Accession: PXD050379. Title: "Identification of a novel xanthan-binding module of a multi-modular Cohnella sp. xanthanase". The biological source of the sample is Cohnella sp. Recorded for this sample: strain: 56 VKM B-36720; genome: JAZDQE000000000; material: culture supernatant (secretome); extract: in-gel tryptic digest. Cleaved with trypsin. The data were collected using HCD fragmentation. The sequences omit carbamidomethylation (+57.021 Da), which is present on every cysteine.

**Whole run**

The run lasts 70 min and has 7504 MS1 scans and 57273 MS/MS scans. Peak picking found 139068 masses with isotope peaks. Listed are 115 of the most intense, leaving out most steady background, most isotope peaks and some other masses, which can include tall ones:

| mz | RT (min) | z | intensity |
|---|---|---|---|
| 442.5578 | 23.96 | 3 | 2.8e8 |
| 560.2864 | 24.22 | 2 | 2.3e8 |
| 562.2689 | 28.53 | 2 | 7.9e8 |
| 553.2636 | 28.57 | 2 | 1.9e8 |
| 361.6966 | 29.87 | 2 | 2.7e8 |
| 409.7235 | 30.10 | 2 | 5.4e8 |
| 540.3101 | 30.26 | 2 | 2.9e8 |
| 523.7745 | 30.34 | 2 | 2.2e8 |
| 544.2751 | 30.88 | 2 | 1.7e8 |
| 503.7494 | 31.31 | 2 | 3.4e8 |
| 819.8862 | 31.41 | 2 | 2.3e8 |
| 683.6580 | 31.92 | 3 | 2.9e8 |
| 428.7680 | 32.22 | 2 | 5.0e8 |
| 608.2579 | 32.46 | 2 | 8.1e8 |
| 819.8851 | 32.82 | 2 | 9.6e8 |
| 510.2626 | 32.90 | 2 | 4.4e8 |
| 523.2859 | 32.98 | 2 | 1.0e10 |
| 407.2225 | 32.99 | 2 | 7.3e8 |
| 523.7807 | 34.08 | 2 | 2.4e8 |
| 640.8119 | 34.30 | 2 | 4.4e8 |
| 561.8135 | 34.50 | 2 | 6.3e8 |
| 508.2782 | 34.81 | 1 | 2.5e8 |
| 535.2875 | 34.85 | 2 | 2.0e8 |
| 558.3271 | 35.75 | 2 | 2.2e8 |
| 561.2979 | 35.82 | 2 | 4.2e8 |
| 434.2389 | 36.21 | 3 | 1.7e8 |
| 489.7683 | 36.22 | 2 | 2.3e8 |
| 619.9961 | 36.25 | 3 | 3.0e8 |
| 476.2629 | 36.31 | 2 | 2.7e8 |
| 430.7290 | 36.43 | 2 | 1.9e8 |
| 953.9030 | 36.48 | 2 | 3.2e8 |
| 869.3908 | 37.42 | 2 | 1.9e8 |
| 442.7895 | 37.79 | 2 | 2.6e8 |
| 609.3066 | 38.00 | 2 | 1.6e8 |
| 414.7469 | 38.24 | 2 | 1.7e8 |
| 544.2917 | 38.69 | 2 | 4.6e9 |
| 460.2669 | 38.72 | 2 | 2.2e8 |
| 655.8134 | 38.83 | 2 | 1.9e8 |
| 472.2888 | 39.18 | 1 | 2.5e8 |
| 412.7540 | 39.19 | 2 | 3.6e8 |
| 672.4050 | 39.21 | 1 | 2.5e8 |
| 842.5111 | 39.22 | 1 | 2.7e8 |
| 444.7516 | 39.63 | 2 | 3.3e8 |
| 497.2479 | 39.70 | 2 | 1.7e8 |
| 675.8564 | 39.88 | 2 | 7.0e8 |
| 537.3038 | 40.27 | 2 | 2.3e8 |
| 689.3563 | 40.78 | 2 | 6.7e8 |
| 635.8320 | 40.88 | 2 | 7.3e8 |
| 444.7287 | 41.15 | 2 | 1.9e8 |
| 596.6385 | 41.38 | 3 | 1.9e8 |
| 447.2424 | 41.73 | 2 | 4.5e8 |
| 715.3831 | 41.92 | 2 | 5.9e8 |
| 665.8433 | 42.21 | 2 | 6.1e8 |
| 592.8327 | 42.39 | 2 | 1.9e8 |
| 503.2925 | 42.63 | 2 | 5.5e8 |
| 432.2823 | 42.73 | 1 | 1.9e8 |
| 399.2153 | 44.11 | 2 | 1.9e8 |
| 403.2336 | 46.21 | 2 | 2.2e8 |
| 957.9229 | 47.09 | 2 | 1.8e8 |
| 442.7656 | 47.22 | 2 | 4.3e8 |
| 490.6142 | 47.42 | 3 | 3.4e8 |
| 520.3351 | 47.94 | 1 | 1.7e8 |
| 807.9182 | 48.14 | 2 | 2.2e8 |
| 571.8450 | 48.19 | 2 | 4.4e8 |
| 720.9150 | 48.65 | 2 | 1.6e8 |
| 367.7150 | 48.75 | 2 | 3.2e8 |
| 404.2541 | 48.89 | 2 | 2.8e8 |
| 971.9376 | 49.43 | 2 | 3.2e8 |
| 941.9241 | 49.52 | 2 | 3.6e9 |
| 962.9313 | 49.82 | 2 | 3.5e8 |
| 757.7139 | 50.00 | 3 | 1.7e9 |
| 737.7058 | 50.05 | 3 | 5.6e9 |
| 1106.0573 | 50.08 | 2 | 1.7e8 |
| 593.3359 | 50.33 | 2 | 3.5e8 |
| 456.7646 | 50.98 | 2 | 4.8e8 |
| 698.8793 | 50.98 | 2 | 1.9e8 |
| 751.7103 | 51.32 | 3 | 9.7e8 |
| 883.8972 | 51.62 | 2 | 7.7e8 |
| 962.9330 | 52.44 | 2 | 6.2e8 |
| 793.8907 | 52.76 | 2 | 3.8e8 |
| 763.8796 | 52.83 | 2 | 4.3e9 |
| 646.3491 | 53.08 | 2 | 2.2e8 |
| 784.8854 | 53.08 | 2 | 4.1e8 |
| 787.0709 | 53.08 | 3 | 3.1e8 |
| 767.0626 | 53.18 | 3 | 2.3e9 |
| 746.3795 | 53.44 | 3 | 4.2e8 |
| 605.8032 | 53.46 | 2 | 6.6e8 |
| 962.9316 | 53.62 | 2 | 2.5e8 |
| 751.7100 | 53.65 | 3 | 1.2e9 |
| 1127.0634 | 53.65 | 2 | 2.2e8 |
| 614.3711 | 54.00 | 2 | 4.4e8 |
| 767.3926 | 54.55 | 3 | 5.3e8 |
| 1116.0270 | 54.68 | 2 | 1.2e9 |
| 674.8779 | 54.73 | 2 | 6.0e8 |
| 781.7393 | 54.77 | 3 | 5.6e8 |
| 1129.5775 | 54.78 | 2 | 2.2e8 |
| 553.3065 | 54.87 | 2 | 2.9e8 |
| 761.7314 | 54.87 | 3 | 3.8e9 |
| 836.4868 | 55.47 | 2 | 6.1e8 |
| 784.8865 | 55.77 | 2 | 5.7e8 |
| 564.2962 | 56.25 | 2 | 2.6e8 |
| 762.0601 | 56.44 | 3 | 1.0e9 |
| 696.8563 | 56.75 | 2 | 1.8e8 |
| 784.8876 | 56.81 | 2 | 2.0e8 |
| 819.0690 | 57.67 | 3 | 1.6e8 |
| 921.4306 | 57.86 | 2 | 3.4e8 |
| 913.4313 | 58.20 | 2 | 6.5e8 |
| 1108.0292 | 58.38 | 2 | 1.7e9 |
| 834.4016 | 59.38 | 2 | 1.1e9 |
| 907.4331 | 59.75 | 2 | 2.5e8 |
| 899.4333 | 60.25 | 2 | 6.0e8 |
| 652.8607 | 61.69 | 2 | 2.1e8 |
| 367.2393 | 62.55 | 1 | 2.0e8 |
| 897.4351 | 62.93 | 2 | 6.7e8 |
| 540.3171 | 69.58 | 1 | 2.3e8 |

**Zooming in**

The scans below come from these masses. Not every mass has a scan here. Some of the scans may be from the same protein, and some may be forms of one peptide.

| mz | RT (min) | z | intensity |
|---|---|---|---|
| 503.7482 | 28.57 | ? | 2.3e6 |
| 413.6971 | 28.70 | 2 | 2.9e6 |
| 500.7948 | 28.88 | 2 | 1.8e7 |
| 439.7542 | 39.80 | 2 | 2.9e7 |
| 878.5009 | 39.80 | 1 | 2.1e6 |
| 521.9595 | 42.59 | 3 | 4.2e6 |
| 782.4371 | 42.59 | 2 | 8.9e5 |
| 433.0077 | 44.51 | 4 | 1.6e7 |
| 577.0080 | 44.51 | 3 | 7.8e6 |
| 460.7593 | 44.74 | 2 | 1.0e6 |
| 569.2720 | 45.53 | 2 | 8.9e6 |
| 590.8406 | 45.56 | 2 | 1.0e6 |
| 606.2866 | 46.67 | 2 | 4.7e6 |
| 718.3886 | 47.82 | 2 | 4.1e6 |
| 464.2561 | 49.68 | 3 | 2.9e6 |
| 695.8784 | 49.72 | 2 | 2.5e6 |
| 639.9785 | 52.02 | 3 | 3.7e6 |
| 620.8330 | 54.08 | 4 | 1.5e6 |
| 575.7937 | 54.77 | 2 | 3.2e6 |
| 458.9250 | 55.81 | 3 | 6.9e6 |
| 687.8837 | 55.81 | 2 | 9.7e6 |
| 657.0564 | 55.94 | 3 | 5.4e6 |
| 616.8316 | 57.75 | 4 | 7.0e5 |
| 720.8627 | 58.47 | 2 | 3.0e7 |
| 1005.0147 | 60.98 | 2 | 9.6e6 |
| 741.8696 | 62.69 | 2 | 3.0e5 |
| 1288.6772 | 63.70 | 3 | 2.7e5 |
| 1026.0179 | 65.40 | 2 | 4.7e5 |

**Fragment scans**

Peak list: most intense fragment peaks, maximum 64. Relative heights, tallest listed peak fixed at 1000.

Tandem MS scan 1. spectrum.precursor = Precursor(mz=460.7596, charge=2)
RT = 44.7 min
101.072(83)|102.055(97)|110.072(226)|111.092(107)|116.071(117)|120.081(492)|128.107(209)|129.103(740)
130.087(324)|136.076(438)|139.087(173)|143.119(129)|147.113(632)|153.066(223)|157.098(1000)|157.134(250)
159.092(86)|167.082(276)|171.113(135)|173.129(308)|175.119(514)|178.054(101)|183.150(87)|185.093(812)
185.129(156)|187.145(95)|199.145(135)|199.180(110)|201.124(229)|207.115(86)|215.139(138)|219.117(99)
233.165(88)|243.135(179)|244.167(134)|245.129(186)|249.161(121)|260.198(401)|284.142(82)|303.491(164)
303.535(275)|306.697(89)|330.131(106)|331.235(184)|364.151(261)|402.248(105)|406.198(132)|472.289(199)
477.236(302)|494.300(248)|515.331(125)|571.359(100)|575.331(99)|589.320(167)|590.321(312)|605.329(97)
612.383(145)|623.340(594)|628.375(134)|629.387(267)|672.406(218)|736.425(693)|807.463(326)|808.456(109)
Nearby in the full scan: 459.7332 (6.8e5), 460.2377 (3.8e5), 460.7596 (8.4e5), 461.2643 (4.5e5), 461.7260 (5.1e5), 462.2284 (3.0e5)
Top hit: [+42.0106]-AAIEYAIK, fairly high
From: Isocitrate dehydrogenase [NADP] (icd, A0ABT6TD27, Cohnella hashimotonis)
Fragment matches:
y1: 147.113
y2: 260.198
y3: 331.235
y4: 494.300
y5: 623.340
y6: 736.425
y7: 807.463
b2: 185.093
y1-H2O: 129.103
y1-NH3: 130.087
y5-H2O: 605.329
b2-H2O: 167.082
a2: 157.098
internal EYA: 364.151
internal IEY: 406.198
internal AIEY: 477.236
imm. E: 102.055
imm. Y: 136.076

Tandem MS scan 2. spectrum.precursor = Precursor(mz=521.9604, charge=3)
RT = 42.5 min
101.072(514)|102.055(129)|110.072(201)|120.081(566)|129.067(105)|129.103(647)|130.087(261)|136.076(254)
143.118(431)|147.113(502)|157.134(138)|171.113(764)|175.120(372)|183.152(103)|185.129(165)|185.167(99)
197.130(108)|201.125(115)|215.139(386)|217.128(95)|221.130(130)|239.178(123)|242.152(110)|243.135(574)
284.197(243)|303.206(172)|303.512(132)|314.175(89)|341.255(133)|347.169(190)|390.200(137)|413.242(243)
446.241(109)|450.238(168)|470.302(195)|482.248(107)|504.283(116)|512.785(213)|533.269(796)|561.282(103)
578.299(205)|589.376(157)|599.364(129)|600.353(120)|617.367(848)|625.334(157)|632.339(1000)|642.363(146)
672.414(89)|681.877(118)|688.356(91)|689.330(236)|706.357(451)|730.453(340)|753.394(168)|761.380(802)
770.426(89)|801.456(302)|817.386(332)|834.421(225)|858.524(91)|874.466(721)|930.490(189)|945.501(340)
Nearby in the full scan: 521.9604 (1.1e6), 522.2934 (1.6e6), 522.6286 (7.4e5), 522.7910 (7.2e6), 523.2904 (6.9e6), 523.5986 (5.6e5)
Top hit: KVIEFLQQQM[+15.9949]GVK, high
From: Isocitrate dehydrogenase [NADP] (icd, A0ABT6TD27, Cohnella hashimotonis)
Fragment matches:
y1: 147.113
y3: 303.206
y4: 450.238
y5: 578.299
y6: 706.357
y7: 834.421
y11 3+: 446.241
b3: 341.255
b4: 470.302
b5: 617.367
b6: 730.453
y1-H2O: 129.103
y1-NH3: 130.087
y6-CH4SO: 642.363
y6-NH3: 689.330
y7-NH3: 817.386
b5-H2O: 599.364
a5: 589.376
imm. Q: 101.072
imm. E: 102.055
imm. F: 120.081

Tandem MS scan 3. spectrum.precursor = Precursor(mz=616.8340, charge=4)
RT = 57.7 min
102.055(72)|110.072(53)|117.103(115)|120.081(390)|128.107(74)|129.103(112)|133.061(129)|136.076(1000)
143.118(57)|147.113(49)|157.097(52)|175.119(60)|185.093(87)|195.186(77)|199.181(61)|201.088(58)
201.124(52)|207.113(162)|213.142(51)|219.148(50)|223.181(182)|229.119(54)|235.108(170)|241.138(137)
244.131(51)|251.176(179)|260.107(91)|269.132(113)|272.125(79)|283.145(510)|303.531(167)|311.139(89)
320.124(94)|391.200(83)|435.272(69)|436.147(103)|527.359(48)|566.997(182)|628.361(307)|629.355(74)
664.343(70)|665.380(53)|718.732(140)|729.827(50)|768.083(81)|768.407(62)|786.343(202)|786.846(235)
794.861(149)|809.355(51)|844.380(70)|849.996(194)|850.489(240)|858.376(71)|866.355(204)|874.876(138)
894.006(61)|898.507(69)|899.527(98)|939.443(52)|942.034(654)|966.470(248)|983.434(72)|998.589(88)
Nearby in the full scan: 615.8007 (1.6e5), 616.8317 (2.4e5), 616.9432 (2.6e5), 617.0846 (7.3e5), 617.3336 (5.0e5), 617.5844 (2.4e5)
Top hit: YFDGVPSPVKRPELVDMVIFR, fairly high
From: Isocitrate dehydrogenase [NADP] (icd, A0ABT6TD27, Cohnella hashimotonis)
Fragment matches:
y1: 175.119
y3: 435.272
y5: 665.380
y14 2+: 849.996
y14 3+: 566.997
y16 2+: 942.034
y16 3+: 628.361
y19 3+: 718.732
b2: 311.139
a2: 283.145
internal GV-CO: 129.103
internal GV: 157.097
internal PS: 185.093
internal DGV: 272.125
internal FDG: 320.124
imm. E: 102.055
imm. F: 120.081
imm. Y: 136.076

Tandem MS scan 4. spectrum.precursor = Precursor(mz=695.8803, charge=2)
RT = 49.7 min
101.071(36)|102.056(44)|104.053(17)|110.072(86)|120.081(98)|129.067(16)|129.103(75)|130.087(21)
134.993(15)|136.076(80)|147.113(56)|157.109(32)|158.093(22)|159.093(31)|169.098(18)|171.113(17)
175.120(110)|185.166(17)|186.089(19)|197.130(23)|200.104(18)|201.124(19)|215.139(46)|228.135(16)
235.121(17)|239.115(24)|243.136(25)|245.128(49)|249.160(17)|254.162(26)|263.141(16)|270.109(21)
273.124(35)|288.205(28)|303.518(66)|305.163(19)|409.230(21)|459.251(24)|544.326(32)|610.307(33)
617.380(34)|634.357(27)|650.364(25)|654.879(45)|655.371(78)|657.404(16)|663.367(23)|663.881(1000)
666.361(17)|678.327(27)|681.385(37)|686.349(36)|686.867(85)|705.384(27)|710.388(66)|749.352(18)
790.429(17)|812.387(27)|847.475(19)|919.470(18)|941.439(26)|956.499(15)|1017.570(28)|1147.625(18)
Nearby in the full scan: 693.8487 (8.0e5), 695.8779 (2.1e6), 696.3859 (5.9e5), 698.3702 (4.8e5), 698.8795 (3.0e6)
Top hit: RPELVDM[+15.9949]VIFR, fairly high
From: Isocitrate dehydrogenase [NADP] (icd, A0ABT6TD27, Cohnella hashimotonis)
Fragment matches:
y1: 175.120
y5: 681.385
b2: 254.162
b6: 710.388
b8: 956.499
y1-H2O: 157.109
y1-NH3: 158.093
y2-NH3: 305.163
y5-CH4SO: 617.380
parent-CH4SO 2+: 663.881
parent-H2O 2+: 686.867
imm. E: 102.056
imm. M: 104.053
imm. F: 120.081

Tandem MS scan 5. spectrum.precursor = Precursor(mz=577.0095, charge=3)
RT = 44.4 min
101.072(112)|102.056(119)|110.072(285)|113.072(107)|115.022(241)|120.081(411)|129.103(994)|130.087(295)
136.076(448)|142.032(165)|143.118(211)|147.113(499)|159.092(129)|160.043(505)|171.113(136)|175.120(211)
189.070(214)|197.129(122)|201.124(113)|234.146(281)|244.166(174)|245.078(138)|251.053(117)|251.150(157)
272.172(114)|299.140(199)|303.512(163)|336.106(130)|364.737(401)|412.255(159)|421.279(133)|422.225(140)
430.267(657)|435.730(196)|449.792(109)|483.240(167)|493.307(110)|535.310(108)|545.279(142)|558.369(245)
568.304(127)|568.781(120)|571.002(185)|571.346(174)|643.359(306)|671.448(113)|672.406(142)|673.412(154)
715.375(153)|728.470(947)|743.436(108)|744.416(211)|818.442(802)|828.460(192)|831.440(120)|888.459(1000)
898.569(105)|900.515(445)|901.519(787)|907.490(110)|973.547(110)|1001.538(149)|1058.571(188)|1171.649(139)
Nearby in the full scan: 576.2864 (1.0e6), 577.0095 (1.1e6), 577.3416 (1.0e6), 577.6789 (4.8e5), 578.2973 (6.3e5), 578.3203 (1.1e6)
Top hit: IRFPETSGIGIKPVSK, high
From: Isocitrate dehydrogenase [NADP] (icd, A0ABT6TD27, Cohnella hashimotonis)
Fragment matches:
y1: 147.113
y2: 234.146
y4: 430.267
y5: 558.369
y6: 671.448
y7: 728.470
y7 2+: 364.737
y8 2+: 421.279
y9: 898.569
y9 2+: 449.792
y10 2+: 493.307
b5: 643.359
b6: 744.416
b7: 831.440
b8: 888.459
b9: 1001.538
b10: 1058.571
b11: 1171.649
y1-H2O: 129.103
y1-NH3: 130.087
y4-H2O: 412.255
b8-H2O 2+: 435.730
a9: 973.547
parent-H2O 3+: 571.002
internal GI-CO: 143.118
internal GI: 171.113
internal PV: 197.129
imm. E: 102.056
imm. F: 120.081

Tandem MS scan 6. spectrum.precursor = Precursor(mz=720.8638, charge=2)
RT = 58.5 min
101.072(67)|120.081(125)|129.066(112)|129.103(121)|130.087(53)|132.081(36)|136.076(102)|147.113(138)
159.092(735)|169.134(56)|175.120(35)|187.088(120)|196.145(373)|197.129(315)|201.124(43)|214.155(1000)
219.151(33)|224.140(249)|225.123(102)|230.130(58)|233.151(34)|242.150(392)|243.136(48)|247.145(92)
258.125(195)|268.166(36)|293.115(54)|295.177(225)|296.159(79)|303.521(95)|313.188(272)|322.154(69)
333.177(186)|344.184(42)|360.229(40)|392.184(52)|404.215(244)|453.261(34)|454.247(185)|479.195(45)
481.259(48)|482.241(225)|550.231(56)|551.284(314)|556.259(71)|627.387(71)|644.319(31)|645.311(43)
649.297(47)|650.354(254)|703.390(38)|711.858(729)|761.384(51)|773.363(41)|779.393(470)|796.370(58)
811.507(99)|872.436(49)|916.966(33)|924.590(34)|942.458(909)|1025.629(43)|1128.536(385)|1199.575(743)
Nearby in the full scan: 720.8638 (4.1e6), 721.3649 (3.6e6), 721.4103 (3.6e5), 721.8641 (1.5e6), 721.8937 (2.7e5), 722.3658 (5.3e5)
Top hit: QIAWYEVFAGEK, high
From: a variant or close relative of Isocitrate dehydrogenase [NADP] (icd, A0ABT6TD27, Cohnella hashimotonis)
Fragment matches:
y1: 147.113
y3: 333.177
y4: 404.215
y5: 551.284
y6: 650.354
y7: 779.393
y8: 942.458
y9: 1128.536
y10: 1199.575
b2: 242.150
b3: 313.188
y1-H2O: 129.103
y1-NH3: 130.087
y7-H2O: 761.384
y9-NH3 2+: 556.259
b2-H2O: 224.140
b2-NH3: 225.123
b3-H2O: 295.177
b3-NH3: 296.159
b4-H2O: 481.259
b4-NH3: 482.241
b5-H2O: 644.319
b6-H2O: 773.363
b7-H2O: 872.436
a1: 101.072
a2: 214.155
parent-H2O 2+: 711.858
internal AG: 129.066
internal VF-CO: 219.151
internal AW-CO: 230.130
internal VF: 247.145
internal AW: 258.125
internal YE: 293.115
internal YEV: 392.184
internal WYE: 479.195
internal AWYE: 550.231
imm. F: 120.081
imm. Y: 136.076
imm. W: 159.092

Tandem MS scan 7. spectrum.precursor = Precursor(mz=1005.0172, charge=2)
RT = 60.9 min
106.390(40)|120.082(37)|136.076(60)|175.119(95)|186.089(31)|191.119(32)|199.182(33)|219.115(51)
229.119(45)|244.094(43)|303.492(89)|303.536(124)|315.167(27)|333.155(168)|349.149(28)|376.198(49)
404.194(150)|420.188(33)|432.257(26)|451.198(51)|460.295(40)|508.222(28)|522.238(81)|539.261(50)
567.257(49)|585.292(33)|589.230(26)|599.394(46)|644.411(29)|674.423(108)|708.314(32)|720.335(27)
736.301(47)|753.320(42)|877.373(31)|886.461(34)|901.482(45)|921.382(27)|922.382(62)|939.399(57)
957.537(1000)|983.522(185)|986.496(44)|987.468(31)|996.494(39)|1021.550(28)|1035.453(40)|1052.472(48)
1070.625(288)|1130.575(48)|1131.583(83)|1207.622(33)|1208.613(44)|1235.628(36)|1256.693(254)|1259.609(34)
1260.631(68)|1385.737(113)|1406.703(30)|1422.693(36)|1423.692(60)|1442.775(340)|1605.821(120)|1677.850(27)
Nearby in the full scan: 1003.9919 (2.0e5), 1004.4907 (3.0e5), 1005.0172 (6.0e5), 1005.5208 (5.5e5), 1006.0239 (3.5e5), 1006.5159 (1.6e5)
Top hit: AFNAYGEWLPADTLTAIR, high
From: Isocitrate dehydrogenase [NADP] (icd, A0ABT6TD27, Cohnella hashimotonis)
Fragment matches:
y1: 175.119
y4: 460.295
y6: 674.423
y9: 957.537
y10: 1070.625
y11: 1256.693
y12: 1385.737
y13: 1442.775
y14: 1605.821
b2: 219.115
b3: 333.155
b4: 404.194
b5: 567.257
b7: 753.320
b8: 939.399
b9: 1052.472
b7-NH3: 736.301
b8-H2O: 921.382
b8-NH3: 922.382
b9-NH3: 1035.453
a2: 191.119
a4: 376.198
a5: 539.261
parent-NH3 2+: 996.494
internal NA: 186.089
internal NAY: 349.149
imm. F: 120.082
imm. Y: 136.076

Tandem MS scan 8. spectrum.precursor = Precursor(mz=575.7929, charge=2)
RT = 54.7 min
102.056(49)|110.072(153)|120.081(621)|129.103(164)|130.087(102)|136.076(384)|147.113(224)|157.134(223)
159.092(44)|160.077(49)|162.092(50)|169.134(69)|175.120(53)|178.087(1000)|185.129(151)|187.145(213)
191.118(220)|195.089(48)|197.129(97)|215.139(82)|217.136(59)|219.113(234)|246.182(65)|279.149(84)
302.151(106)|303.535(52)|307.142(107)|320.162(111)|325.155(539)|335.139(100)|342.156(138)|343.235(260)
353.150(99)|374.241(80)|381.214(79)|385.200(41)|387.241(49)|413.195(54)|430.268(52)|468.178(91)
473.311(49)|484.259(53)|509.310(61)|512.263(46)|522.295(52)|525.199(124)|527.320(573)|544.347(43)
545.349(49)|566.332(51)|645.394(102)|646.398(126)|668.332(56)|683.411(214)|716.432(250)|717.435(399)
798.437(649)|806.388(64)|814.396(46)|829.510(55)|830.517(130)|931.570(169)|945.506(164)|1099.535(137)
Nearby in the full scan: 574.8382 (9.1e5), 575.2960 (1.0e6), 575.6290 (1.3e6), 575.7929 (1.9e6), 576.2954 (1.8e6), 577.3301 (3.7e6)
Top hit: [+42.0106]-YFDGVPSPVK, fairly high
From: Isocitrate dehydrogenase [NADP] (icd, A0ABT6TD27, Cohnella hashimotonis)
Fragment matches:
y1: 147.113
y2: 246.182
y3: 343.235
y4: 430.268
y5: 527.320
y7: 683.411
y8: 798.437
y9: 945.506
b2: 353.150
b3: 468.178
b4: 525.199
y1-H2O: 129.103
y1-NH3: 130.087
y5-H2O: 509.310
b2-H2O: 335.139
a1: 178.087
a2: 325.155
internal VP-CO: 169.134
internal VP: 197.129
internal VPSP: 381.214
imm. F: 120.081
imm. Y: 136.076

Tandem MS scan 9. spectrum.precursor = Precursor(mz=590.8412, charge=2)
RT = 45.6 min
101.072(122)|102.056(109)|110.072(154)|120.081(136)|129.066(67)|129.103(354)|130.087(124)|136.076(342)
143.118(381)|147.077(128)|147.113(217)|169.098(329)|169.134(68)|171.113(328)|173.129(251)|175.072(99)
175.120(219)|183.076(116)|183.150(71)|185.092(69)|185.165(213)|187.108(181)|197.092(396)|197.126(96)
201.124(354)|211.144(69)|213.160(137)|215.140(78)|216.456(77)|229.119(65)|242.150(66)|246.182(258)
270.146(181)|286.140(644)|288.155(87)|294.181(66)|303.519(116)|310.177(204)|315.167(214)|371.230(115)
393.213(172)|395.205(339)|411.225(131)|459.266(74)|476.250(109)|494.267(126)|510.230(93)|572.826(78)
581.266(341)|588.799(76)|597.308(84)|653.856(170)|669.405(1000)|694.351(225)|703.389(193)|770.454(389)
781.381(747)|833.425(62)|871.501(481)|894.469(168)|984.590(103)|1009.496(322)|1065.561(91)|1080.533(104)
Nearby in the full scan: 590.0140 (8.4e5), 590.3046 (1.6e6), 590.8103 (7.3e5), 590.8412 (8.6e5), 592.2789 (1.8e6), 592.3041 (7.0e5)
Top hit: [+42.0106]-GPLTTPIGGGIR, fairly high
From: Isocitrate dehydrogenase [NADP] (icd, A0ABT6TD27, Cohnella hashimotonis)
Fragment matches:
y1: 175.120
y5: 459.266
y7: 669.405
y8: 770.454
y9: 871.501
y10: 984.590
b2: 197.092
b3: 310.177
b4: 411.225
b4-H2O: 393.213
b5-H2O: 494.267
a2: 169.098

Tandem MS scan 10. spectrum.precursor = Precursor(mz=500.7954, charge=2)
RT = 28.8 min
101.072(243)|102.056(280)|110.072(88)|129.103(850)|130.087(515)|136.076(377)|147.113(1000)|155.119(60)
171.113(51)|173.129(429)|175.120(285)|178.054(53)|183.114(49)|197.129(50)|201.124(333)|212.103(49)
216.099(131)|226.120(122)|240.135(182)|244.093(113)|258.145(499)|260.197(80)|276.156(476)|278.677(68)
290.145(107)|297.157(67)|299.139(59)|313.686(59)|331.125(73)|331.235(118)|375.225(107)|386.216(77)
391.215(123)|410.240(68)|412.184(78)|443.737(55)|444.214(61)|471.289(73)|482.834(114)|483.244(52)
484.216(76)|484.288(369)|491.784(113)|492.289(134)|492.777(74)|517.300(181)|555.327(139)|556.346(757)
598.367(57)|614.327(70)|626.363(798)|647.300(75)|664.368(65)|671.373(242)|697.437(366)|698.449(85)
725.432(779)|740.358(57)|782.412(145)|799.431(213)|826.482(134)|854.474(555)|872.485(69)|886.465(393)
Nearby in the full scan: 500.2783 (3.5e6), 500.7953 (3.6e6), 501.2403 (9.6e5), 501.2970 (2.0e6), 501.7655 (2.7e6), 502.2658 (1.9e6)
Top hit: RVLDAAVEK, high
From: Isocitrate dehydrogenase [NADP] (icd, A0ABT6TD27, Cohnella hashimotonis)
Fragment matches:
y1: 147.113
y2: 276.156
y3: 375.225
y5: 517.300
b4: 484.288
b5: 555.327
b6: 626.363
b6 2+: 313.686
b7: 725.432
b8: 854.474
y1-H2O: 129.103
y1-NH3: 130.087
y2-H2O: 258.145
a6: 598.367
a7: 697.437
a8: 826.482
parent-H2O 2+: 491.784
internal AV: 171.113
imm. E: 102.056
parent-H2O 2+ 13C: 492.289

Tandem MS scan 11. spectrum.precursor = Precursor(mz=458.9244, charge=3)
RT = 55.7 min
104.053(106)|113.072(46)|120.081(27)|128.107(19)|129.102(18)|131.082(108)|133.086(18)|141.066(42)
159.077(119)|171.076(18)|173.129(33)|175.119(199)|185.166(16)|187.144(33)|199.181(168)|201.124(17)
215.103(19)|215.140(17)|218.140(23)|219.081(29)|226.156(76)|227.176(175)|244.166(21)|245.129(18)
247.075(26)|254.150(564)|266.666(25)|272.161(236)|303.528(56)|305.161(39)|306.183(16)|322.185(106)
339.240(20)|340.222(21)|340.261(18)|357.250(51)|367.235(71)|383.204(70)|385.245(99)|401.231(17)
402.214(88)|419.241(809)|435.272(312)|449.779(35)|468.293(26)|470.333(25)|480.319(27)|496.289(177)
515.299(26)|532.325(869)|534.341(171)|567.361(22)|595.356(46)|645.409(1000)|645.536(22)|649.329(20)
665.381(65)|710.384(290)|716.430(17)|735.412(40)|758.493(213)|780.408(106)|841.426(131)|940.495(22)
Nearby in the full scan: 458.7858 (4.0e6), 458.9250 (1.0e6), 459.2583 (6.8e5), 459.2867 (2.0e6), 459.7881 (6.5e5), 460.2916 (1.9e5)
Against scan 4, the neutral mass is about 15.99 Da lighter. The peaks in common include that scan's b6 and y1. Shifted by that mass: that scan's b8 to 940.495, y5 to 665.381.
Top hit: RPELVDMVIFR, high
From: Isocitrate dehydrogenase [NADP] (icd, A0ABT6TD27, Cohnella hashimotonis)
Fragment matches:
y1: 175.119
y2: 322.185
y3: 435.272
y3 2+: 218.140
y4: 534.341
y5: 665.381
y6: 780.408
b3: 383.204
b4: 496.289
b5: 595.356
b6: 710.384
b7: 841.426
b8: 940.495
y2-NH3: 305.161
a4: 468.293
a5: 567.361
imm. M: 104.053
imm. F: 120.081

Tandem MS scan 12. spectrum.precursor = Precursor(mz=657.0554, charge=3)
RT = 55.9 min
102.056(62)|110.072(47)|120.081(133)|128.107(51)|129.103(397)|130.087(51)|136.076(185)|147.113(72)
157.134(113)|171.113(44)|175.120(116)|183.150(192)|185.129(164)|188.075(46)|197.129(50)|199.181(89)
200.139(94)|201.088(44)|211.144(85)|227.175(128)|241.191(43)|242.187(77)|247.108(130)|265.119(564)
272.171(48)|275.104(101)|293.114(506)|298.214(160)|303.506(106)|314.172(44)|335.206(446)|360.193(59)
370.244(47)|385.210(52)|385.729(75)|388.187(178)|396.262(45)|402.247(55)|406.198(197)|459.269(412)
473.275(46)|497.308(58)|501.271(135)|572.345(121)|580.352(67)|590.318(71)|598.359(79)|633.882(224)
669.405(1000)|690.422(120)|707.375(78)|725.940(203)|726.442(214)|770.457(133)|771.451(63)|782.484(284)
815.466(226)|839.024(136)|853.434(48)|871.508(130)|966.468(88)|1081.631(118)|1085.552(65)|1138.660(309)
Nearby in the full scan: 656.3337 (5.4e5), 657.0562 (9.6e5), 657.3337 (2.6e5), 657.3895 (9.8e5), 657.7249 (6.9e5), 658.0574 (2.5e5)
Relative to scan 9, this peptide measures about 788.48 Da heavier. The peaks in common include that scan's y1, y5, y7, y8 and y9.
Top hit: EYIIAIKGPLTTPIGGGIR, high
From: Isocitrate dehydrogenase [NADP] (icd, A0ABT6TD27, Cohnella hashimotonis)
Fragment matches:
y1: 175.120
y4: 402.247
y5: 459.269
y6: 572.345
y7: 669.405
y7 2+: 335.206
y8: 770.457
y8 2+: 385.729
y9: 871.508
y11: 1081.631
y12: 1138.660
y13 2+: 633.882
y14 2+: 690.422
y15 2+: 725.940
y16 2+: 782.484
y17 2+: 839.024
b2: 293.114
b3: 406.198
b5: 590.318
b2-H2O: 275.104
b3-H2O: 388.187
b4-H2O: 501.271
a1: 102.056
a2: 265.119
internal IA-CO: 157.134
internal IG: 171.113
internal PL-CO: 183.150
internal IA: 185.129
internal II-CO: 199.181
internal PL: 211.144
internal II: 227.175
internal IK: 242.187
internal IIA: 298.214
internal AIKG: 370.244
internal IKGP: 396.262
imm. Y: 136.076
y15 2+ 13C: 726.442

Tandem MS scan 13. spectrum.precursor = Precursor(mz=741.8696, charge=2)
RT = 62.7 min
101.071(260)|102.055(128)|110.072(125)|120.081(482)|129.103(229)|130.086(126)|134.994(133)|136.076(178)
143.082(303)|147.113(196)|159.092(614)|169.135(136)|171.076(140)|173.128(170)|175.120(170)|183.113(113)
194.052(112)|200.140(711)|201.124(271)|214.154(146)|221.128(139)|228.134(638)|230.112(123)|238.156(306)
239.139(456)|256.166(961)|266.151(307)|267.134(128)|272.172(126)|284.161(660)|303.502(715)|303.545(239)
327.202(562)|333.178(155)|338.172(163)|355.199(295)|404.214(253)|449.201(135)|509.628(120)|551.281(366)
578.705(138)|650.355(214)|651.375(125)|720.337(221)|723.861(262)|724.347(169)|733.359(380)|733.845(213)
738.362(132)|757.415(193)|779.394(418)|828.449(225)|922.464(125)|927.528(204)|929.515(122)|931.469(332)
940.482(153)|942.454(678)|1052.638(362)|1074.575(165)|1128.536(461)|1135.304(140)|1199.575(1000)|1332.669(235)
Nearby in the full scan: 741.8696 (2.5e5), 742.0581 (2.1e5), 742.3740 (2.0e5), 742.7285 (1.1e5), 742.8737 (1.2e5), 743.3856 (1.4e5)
Against scan 6, the neutral mass is about 42.01 Da heavier. Shared peaks include that scan's y3, y4, y5, y6, y7, y8, y9 and y10. Moved by the same mass: that scan's b2 to 284.161, b3 to 355.199.
Top hit: [+42.0106]-QIAWYEVFAGEK, medium
From: a variant or close relative of Isocitrate dehydrogenase [NADP] (icd, A0ABT6TD27, Cohnella hashimotonis), if the peptide is right
Fragment matches:
y1: 147.113
y3: 333.178
y4: 404.214
y5: 551.281
y6: 650.355
y7: 779.394
y8: 942.454
y9: 1128.536
y10: 1199.575
b1: 171.076
b2: 284.161
b3: 355.199
y1-H2O: 129.103
y1-NH3: 130.086
b2-H2O: 266.151
b2-NH3: 267.134
b3-NH3: 338.172
a1: 143.082
a2: 256.166
a3: 327.202
parent-NH3 2+: 733.359
imm. Q: 101.071
imm. E: 102.055
imm. F: 120.081
imm. Y: 136.076
imm. W: 159.092

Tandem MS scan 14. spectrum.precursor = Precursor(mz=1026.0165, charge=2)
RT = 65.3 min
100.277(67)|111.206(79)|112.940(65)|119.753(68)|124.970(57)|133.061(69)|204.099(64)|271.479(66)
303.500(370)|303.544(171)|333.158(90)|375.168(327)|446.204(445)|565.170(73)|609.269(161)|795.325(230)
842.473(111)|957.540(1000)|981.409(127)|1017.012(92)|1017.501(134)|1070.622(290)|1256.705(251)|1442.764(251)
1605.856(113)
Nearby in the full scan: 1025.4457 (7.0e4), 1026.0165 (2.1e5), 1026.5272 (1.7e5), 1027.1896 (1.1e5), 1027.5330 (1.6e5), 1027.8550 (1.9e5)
Top hit: [+42.0106]-AFNAYGEWLPADTLTAIR, low
From: Isocitrate dehydrogenase [NADP] (icd, A0ABT6TD27, Cohnella hashimotonis), if the peptide is right
Fragment matches:
y9: 957.540
y10: 1070.622
y11: 1256.705
y13: 1442.764
b3: 375.168
b4: 446.204
b5: 609.269
b7: 795.325
b8: 981.409
y8-H2O: 842.473
parent-H2O 2+: 1017.012
parent-NH3 2+: 1017.501
internal FNA: 333.158

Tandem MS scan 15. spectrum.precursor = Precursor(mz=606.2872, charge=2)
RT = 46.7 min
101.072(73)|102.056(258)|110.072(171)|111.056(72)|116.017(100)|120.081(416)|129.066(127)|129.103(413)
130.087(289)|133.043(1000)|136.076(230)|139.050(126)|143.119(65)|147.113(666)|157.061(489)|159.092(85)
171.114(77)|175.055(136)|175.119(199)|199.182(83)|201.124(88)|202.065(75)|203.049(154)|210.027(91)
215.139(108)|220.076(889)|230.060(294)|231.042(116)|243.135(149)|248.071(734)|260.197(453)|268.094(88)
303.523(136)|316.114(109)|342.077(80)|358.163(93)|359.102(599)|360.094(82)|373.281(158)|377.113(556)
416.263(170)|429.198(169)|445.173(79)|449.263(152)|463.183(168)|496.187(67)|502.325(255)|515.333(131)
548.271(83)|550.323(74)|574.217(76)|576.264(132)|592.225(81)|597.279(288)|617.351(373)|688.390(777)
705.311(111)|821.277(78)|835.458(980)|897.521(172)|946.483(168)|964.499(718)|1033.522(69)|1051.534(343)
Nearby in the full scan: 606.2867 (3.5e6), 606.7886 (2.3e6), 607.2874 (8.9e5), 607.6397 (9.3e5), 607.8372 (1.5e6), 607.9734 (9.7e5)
Top hit: CSEFAN[+0.9840]EIIK, high
From: a variant or close relative of Isocitrate dehydrogenase [NADP] (icd, A0ABT6TD27, Cohnella hashimotonis)
Fragment matches:
y1: 147.113
y2: 260.197
y3: 373.281
y4: 502.325
y5: 617.351
y6: 688.390
y7: 835.458
y8: 964.499
y9: 1051.534
b2: 248.071
b3: 377.113
y1-H2O: 129.103
y1-NH3: 130.087
y8-H2O: 946.483
y9-H2O: 1033.522
b2-H2O: 230.060
b3-H2O: 359.102
b7-H2O: 821.277
a1: 133.043
a2: 220.076
parent-H2O 2+: 597.279
internal EI-CO: 215.139
internal EI: 243.135
internal AN[+0.9840]E: 316.114
internal N[+0.9840]EI: 358.163
internal AN[+0.9840]EI: 429.198
internal EFAN[+0.9840]: 463.183
imm. E: 102.056
imm. F: 120.081

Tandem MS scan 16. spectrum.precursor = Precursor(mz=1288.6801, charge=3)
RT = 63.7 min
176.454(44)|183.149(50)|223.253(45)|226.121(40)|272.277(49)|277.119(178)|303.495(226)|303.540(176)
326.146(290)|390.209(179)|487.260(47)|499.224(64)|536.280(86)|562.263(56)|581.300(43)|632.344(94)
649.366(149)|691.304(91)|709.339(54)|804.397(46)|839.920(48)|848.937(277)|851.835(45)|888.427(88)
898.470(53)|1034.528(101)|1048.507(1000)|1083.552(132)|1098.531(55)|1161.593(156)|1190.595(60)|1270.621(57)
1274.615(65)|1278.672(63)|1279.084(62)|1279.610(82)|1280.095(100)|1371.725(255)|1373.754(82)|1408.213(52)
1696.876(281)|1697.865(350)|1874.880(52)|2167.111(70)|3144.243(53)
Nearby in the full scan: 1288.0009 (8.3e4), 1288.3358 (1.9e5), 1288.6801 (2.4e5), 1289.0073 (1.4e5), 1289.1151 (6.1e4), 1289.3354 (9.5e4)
Top hit: FELPQSGEPIKVDQN[+0.9840]GVLNVPNNPIIPFIEGDGTGR at M+2, low; alternatively FELPQSGEPIKVDQNGVLNVPNNPIIPFIEGDGTGR at M+3, very low; alternatively FELPQSGEPIKVDQNGVLN[+0.9840]VPNNPIIPFIEGDGTGR at M+2, very low
The extra dalton could be deamidation or an isotope peak.
From: Isocitrate dehydrogenase [NADP] (icd, A0ABT6TD27, Cohnella hashimotonis)
Fragment matches for the first candidate:
y6: 562.263
y7: 691.304
y8: 804.397
y10: 1048.507
y11: 1161.593
y11 2+: 581.300
y13: 1371.725
y16: 1696.876
y16 2+: 848.937
y17 2+: 898.470
b2: 277.119
b3: 390.209
b4: 487.260
b8: 888.427
b10: 1098.531
b20 2+: 1083.552
y16-H2O 2+: 839.920
internal PQ: 226.121
internal PNN: 326.146
internal PNNPII: 649.366
y16 13C: 1697.865

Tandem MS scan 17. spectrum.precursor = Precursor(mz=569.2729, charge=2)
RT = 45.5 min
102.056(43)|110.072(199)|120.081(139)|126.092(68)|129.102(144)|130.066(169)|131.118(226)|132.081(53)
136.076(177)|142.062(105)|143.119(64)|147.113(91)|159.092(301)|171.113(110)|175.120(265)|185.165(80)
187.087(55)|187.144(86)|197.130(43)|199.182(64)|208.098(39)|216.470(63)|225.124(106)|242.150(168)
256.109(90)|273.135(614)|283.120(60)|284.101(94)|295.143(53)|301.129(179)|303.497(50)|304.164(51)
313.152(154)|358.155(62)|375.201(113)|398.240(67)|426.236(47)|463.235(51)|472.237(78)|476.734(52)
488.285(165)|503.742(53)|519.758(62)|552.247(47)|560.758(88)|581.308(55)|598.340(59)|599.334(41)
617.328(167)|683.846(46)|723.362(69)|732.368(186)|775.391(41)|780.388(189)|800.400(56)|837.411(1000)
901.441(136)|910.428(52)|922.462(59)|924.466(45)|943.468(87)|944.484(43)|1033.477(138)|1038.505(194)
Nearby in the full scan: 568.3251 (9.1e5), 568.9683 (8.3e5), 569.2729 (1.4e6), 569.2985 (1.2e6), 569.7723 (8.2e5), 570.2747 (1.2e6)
Top hit: NWGYELAER, high
From: Isocitrate dehydrogenase [NADP] (icd, A0ABT6TD27, Cohnella hashimotonis)
Fragment matches:
y1: 175.120
y2: 304.164
y3: 375.201
y4: 488.285
y5: 617.328
y6: 780.388
y7: 837.411
b2: 301.129
b3: 358.155
y8-NH3 2+: 503.742
b2-H2O: 283.120
b2-NH3: 284.101
a2: 273.135
parent-NH3 2+: 560.758
imm. E: 102.056
imm. Y: 136.076
imm. W: 159.092

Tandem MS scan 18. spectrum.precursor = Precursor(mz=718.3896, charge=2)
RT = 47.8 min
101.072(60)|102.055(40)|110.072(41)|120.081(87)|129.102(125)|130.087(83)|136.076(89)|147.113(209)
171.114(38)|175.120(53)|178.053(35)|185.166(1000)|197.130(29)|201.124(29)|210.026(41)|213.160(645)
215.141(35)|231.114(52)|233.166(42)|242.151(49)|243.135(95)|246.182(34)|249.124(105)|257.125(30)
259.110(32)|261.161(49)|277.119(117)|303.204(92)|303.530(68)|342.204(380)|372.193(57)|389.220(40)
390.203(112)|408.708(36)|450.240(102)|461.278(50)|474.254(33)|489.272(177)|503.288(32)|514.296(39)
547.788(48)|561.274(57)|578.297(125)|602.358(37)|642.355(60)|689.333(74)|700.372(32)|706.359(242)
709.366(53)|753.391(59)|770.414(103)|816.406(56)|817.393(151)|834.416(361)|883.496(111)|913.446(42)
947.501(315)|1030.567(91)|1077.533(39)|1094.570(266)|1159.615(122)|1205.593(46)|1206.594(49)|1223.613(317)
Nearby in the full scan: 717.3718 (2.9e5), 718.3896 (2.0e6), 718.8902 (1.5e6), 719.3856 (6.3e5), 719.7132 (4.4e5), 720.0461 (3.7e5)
Compared with scan 2, the neutral mass is about 128.09 Da lighter. Recurring here: scan 2's y1, y3, y4, y5, y6 and y7. Moved by the same mass: that scan's b3 to 213.160 (b2 here), b4 to 342.204 (b3 here), b5 to 489.272 (b4 here), b6 to 602.358 (b5 here).
Top hit: VIEFLQQQM[+15.9949]GVK, high
From: Isocitrate dehydrogenase [NADP] (icd, A0ABT6TD27, Cohnella hashimotonis)
Fragment matches:
y1: 147.113
y2: 246.182
y3: 303.204
y4: 450.240
y5: 578.297
y6: 706.359
y7: 834.416
y8: 947.501
y8 2+: 474.254
y9: 1094.570
y9 2+: 547.788
y10: 1223.613
b2: 213.160
b3: 342.204
b4: 489.272
b5: 602.358
y1-H2O: 129.102
y1-NH3: 130.087
y5-NH3: 561.274
y6-CH4SO: 642.355
y6-NH3: 689.333
y7-CH4SO: 770.414
y7-NH3: 817.393
y9-CH4SO: 1030.567
y9-NH3: 1077.533
y10-CH4SO: 1159.615
y10-H2O: 1205.593
y10-NH3: 1206.594
a2: 185.166
a4: 461.278
internal IE-CO: 215.141
internal FL-CO: 233.166
internal LQ: 242.151
internal IE: 243.135
internal EF-CO: 249.124
internal QQ: 257.125
internal EF-H2O: 259.110
internal FL: 261.161
internal EF: 277.119
internal IEF-H2O: 372.193
internal FLQ: 389.220
internal IEF: 390.203
internal IEFL: 503.288
imm. Q: 101.072
imm. E: 102.055
imm. F: 120.081

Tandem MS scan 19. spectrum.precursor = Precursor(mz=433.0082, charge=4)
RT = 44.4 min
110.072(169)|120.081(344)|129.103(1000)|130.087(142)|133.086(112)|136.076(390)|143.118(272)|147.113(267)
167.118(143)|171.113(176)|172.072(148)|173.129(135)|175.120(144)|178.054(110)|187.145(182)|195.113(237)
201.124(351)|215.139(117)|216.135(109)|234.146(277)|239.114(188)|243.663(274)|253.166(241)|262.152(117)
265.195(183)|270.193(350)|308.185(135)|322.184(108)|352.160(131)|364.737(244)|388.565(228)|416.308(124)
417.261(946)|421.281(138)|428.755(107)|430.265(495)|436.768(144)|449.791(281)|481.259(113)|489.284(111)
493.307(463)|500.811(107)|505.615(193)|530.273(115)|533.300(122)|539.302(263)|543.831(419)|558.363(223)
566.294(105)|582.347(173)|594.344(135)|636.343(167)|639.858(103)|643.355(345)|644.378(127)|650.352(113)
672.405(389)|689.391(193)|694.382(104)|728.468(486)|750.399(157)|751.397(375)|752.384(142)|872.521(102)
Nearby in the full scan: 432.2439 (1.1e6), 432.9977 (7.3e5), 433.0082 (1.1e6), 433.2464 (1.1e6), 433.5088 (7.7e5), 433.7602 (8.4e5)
Same neutral mass as scan 5, at another charge and at about the same time. Recurring here: that scan's y2, y4, y5, y7, y7 2+, y8 2+, y9 2+ and y10 2+.
Top hit: IRFPETSGIGIKPVSK, high
From: Isocitrate dehydrogenase [NADP] (icd, A0ABT6TD27, Cohnella hashimotonis)
Fragment matches:
y1: 147.113
y2: 234.146
y4: 430.265
y5: 558.363
y7: 728.468
y7 2+: 364.737
y8 2+: 421.281
y9 2+: 449.791
y10 2+: 493.307
y11 2+: 543.831
b2: 270.193
b3: 417.261
b5: 643.355
b5 2+: 322.184
y1-H2O: 129.103
y1-NH3: 130.087
y2-H2O: 216.135
b2-NH3: 253.166
internal GI-CO: 143.118
internal GI: 171.113
internal RFPE: 530.273
imm. F: 120.081

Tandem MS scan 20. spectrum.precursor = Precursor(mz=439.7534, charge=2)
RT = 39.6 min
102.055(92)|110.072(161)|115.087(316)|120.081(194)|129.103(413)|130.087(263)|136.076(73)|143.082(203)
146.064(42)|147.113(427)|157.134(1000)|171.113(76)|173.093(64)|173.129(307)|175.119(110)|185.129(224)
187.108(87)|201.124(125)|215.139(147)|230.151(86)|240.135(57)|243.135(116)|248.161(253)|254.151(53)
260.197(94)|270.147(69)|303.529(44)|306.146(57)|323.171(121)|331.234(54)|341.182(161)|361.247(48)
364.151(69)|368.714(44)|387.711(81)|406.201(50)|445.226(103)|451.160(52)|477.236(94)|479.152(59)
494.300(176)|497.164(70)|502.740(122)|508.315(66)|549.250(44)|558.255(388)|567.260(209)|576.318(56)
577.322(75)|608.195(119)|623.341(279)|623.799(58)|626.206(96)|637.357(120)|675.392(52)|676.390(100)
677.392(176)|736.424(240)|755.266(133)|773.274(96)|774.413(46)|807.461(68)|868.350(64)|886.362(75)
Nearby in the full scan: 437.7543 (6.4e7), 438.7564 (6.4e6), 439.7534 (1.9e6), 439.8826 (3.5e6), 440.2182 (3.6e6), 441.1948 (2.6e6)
Compared with scan 1, the neutral mass is about 42.01 Da lighter. Recurring here: that scan's y1, y2, y3, y4, y5, y6 and y7. Moved by the same mass: scan 1's b2 to 143.082.
Top hit: AAIEYAIK, high
From: Isocitrate dehydrogenase [NADP] (icd, A0ABT6TD27, Cohnella hashimotonis)
Fragment matches:
y1: 147.113
y2: 260.197
y3: 331.234
y4: 494.300
y5: 623.341
y6: 736.424
y6 2+: 368.714
y7: 807.461
b2: 143.082
y1-H2O: 129.103
y1-NH3: 130.087
a2: 115.087
internal EYA: 364.151
internal IEY: 406.201
internal AIEY: 477.236
imm. E: 102.055
imm. Y: 136.076

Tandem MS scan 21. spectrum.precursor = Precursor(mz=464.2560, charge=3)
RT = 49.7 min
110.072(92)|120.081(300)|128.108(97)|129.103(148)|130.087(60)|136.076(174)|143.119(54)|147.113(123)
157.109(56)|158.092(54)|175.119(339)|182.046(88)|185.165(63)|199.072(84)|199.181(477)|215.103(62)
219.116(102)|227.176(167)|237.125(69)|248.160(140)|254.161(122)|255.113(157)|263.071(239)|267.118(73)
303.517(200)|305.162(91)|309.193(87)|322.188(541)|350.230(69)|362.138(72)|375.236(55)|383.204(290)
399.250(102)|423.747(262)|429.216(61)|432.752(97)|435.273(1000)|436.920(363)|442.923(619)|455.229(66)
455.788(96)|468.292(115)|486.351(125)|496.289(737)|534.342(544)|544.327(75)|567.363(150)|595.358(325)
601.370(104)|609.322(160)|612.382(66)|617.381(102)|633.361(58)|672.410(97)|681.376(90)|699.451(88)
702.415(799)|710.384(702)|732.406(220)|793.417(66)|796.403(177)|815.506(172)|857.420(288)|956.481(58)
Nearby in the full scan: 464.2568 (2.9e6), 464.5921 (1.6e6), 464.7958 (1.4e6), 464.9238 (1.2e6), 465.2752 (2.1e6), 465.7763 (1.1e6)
The same neutral mass as scan 4, at another charge and at about the same time. Shared peaks include that scan's b2, b6, b8, y1 and y5.
Top hit: RPELVDM[+15.9949]VIFR, high
From: Isocitrate dehydrogenase [NADP] (icd, A0ABT6TD27, Cohnella hashimotonis)
Fragment matches:
y1: 175.119
y2: 322.188
y3: 435.273
y4: 534.342
y5: 681.376
y6: 796.403
b2: 254.161
b3: 383.204
b4: 496.289
b5: 595.358
b6: 710.384
b7: 857.420
b7 2+: 429.216
b8: 956.481
y1-H2O: 157.109
y1-NH3: 158.092
y2-NH3: 305.162
y5-CH4SO: 617.381
y6-CH4SO: 732.406
y10-NH3 2+: 609.322
b7-CH4SO: 793.417
a4: 468.292
a5: 567.363
parent-CH4SO 3+: 442.923
internal VD: 215.103
internal DM[+15.9949]: 263.071
internal VDM[+15.9949]: 362.138
imm. F: 120.081

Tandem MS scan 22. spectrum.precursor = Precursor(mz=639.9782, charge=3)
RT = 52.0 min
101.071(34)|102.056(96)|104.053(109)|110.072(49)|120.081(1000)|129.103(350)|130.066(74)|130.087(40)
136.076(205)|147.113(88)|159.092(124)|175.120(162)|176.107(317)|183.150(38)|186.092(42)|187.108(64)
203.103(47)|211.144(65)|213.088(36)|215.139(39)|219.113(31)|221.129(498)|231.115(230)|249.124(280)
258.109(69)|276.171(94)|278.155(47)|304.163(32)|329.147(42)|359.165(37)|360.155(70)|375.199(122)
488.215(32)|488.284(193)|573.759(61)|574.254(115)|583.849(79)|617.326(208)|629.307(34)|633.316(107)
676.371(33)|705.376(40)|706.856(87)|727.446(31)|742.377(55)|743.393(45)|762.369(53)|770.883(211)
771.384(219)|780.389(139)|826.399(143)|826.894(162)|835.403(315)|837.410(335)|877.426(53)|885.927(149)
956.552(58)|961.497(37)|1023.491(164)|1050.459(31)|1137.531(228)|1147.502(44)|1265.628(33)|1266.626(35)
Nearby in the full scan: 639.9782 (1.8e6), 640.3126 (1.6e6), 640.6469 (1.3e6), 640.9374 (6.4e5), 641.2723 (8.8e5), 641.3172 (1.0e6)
Against scan 17, the neutral mass is about 780.38 Da heavier. Shared peaks include that scan's y1, y2, y3, y4, y5, y6 and y7.
Top hit: FTEGAFKNWGYELAER, high
From: Isocitrate dehydrogenase [NADP] (icd, A0ABT6TD27, Cohnella hashimotonis)
Fragment matches:
y1: 175.120
y2: 304.163
y3: 375.199
y4: 488.284
y5: 617.326
y6: 780.389
y7: 837.410
y8: 1023.491
y9: 1137.531
y10: 1265.628
y10 2+: 633.316
y11 2+: 706.856
y12 2+: 742.377
y13 2+: 770.883
y14 2+: 835.403
y15 2+: 885.927
b2: 249.124
y14-H2O 2+: 826.399
y14-NH3 2+: 826.894
b2-H2O: 231.115
b3-H2O: 360.155
b5-H2O: 488.215
b8-H2O: 877.426
a2: 221.129
internal AF: 219.113
internal EGA: 258.109
internal FK: 276.171
imm. E: 102.056
imm. F: 120.081
imm. Y: 136.076
imm. W: 159.092
y13 2+ 13C: 771.384
y10 13C: 1266.626

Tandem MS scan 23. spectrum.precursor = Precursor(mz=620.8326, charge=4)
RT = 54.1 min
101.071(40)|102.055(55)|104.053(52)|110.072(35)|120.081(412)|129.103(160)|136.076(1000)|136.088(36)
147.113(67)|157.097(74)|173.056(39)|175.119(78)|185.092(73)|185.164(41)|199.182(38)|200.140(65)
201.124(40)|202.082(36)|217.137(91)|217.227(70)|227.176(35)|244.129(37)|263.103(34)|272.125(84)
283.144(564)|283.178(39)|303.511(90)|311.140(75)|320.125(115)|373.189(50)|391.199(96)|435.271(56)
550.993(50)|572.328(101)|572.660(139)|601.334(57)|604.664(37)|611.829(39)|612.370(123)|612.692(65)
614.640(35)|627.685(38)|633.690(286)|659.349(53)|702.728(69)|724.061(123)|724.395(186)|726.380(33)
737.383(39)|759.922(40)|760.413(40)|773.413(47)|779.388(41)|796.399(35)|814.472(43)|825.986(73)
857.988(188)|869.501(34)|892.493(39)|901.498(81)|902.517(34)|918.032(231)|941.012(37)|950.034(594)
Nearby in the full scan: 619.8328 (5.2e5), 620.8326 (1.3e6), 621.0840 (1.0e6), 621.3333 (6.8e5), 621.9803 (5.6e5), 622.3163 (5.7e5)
Compared with scan 3, this peptide measures about 15.99 Da heavier. Shared peaks include scan 3's b2, y1 and y3. Moved by the same mass, divided by the ion's charge: that scan's y14 2+ to 857.988, y14 3+ to 572.328, y16 2+ to 950.034, y16 3+ to 633.690, y19 3+ to 724.061.
Top hit: YFDGVPSPVKRPELVDM[+15.9949]VIFR, fairly high
From: Isocitrate dehydrogenase [NADP] (icd, A0ABT6TD27, Cohnella hashimotonis)
Fragment matches:
y1: 175.119
y3: 435.271
y6: 796.399
y12 2+: 759.922
y14 2+: 857.988
y14 3+: 572.328
y15 2+: 901.498
y15 3+: 601.334
y16 2+: 950.034
y16 3+: 633.690
y19 3+: 724.061
b2: 311.140
y14-CH4SO 2+: 825.986
y15-CH4SO 2+: 869.501
y15-H2O 2+: 892.493
y16-CH4SO 2+: 918.032
a2: 283.144
internal GV-CO: 129.103
internal GV: 157.097
internal DG: 173.056
internal PS: 185.092
internal FD: 263.103
internal DGV: 272.125
internal FDG: 320.125
imm. E: 102.055
imm. M: 104.053
imm. F: 120.081
imm. Y: 136.076
y14 3+ 13C: 572.660
y19 3+ 13C: 724.395

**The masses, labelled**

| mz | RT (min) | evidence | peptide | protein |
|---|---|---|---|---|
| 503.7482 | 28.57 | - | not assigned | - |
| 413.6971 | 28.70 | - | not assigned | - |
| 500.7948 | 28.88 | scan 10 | RVLDAAVEK | icd |
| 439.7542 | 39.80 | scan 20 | AAIEYAIK | icd |
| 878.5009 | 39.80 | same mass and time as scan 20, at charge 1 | AAIEYAIK | icd |
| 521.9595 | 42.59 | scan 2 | KVIEFLQQQM[+15.9949]GVK | icd |
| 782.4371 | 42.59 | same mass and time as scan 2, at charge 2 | KVIEFLQQQM[+15.9949]GVK | icd |
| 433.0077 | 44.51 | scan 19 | IRFPETSGIGIKPVSK | icd |
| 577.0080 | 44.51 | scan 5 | IRFPETSGIGIKPVSK | icd |
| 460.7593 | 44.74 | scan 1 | [+42.0106]-AAIEYAIK | icd |
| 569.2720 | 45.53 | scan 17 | NWGYELAER | icd |
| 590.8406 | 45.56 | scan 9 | [+42.0106]-GPLTTPIGGGIR | icd |
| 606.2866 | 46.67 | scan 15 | CSEFAN[+0.9840]EIIK | a variant or close relative of icd |
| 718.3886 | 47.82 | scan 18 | VIEFLQQQM[+15.9949]GVK | icd |
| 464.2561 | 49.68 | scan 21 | RPELVDM[+15.9949]VIFR | icd |
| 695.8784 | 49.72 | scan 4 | RPELVDM[+15.9949]VIFR | icd |
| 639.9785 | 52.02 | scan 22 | FTEGAFKNWGYELAER | icd |
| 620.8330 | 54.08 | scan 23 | YFDGVPSPVKRPELVDM[+15.9949]VIFR | icd |
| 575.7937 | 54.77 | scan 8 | [+42.0106]-YFDGVPSPVK | icd |
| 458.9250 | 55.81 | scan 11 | RPELVDMVIFR | icd |
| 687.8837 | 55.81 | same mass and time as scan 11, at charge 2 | RPELVDMVIFR | icd |
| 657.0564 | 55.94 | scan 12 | EYIIAIKGPLTTPIGGGIR | icd |
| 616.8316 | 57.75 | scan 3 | YFDGVPSPVKRPELVDMVIFR | icd |
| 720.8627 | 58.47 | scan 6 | QIAWYEVFAGEK | a variant or close relative of icd |
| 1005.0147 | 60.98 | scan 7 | AFNAYGEWLPADTLTAIR | icd |
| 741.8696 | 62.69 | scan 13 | [+42.0106]-QIAWYEVFAGEK (uncertain) | a variant or close relative of icd, if the peptide is right |
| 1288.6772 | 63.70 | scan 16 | FELPQSGEPIKVDQN[+0.9840]GVLNVPNNPIIPFIEGDGTGR at M+2 (uncertain) | icd |
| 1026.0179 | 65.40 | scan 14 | [+42.0106]-AFNAYGEWLPADTLTAIR (only a guess) | icd, if the peptide is right |

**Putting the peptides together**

- Scans 1, 2, 3, 4, 5, 6, 7, 8, 9, 10, 11, 12, 15, 16, 17, 18, 19, 20, 21, 22 and 23: 16 peptides of Isocitrate dehydrogenase [NADP] (icd, A0ABT6TD27, Cohnella hashimotonis) or of its close relatives. Scans 13 and 14 may belong here too.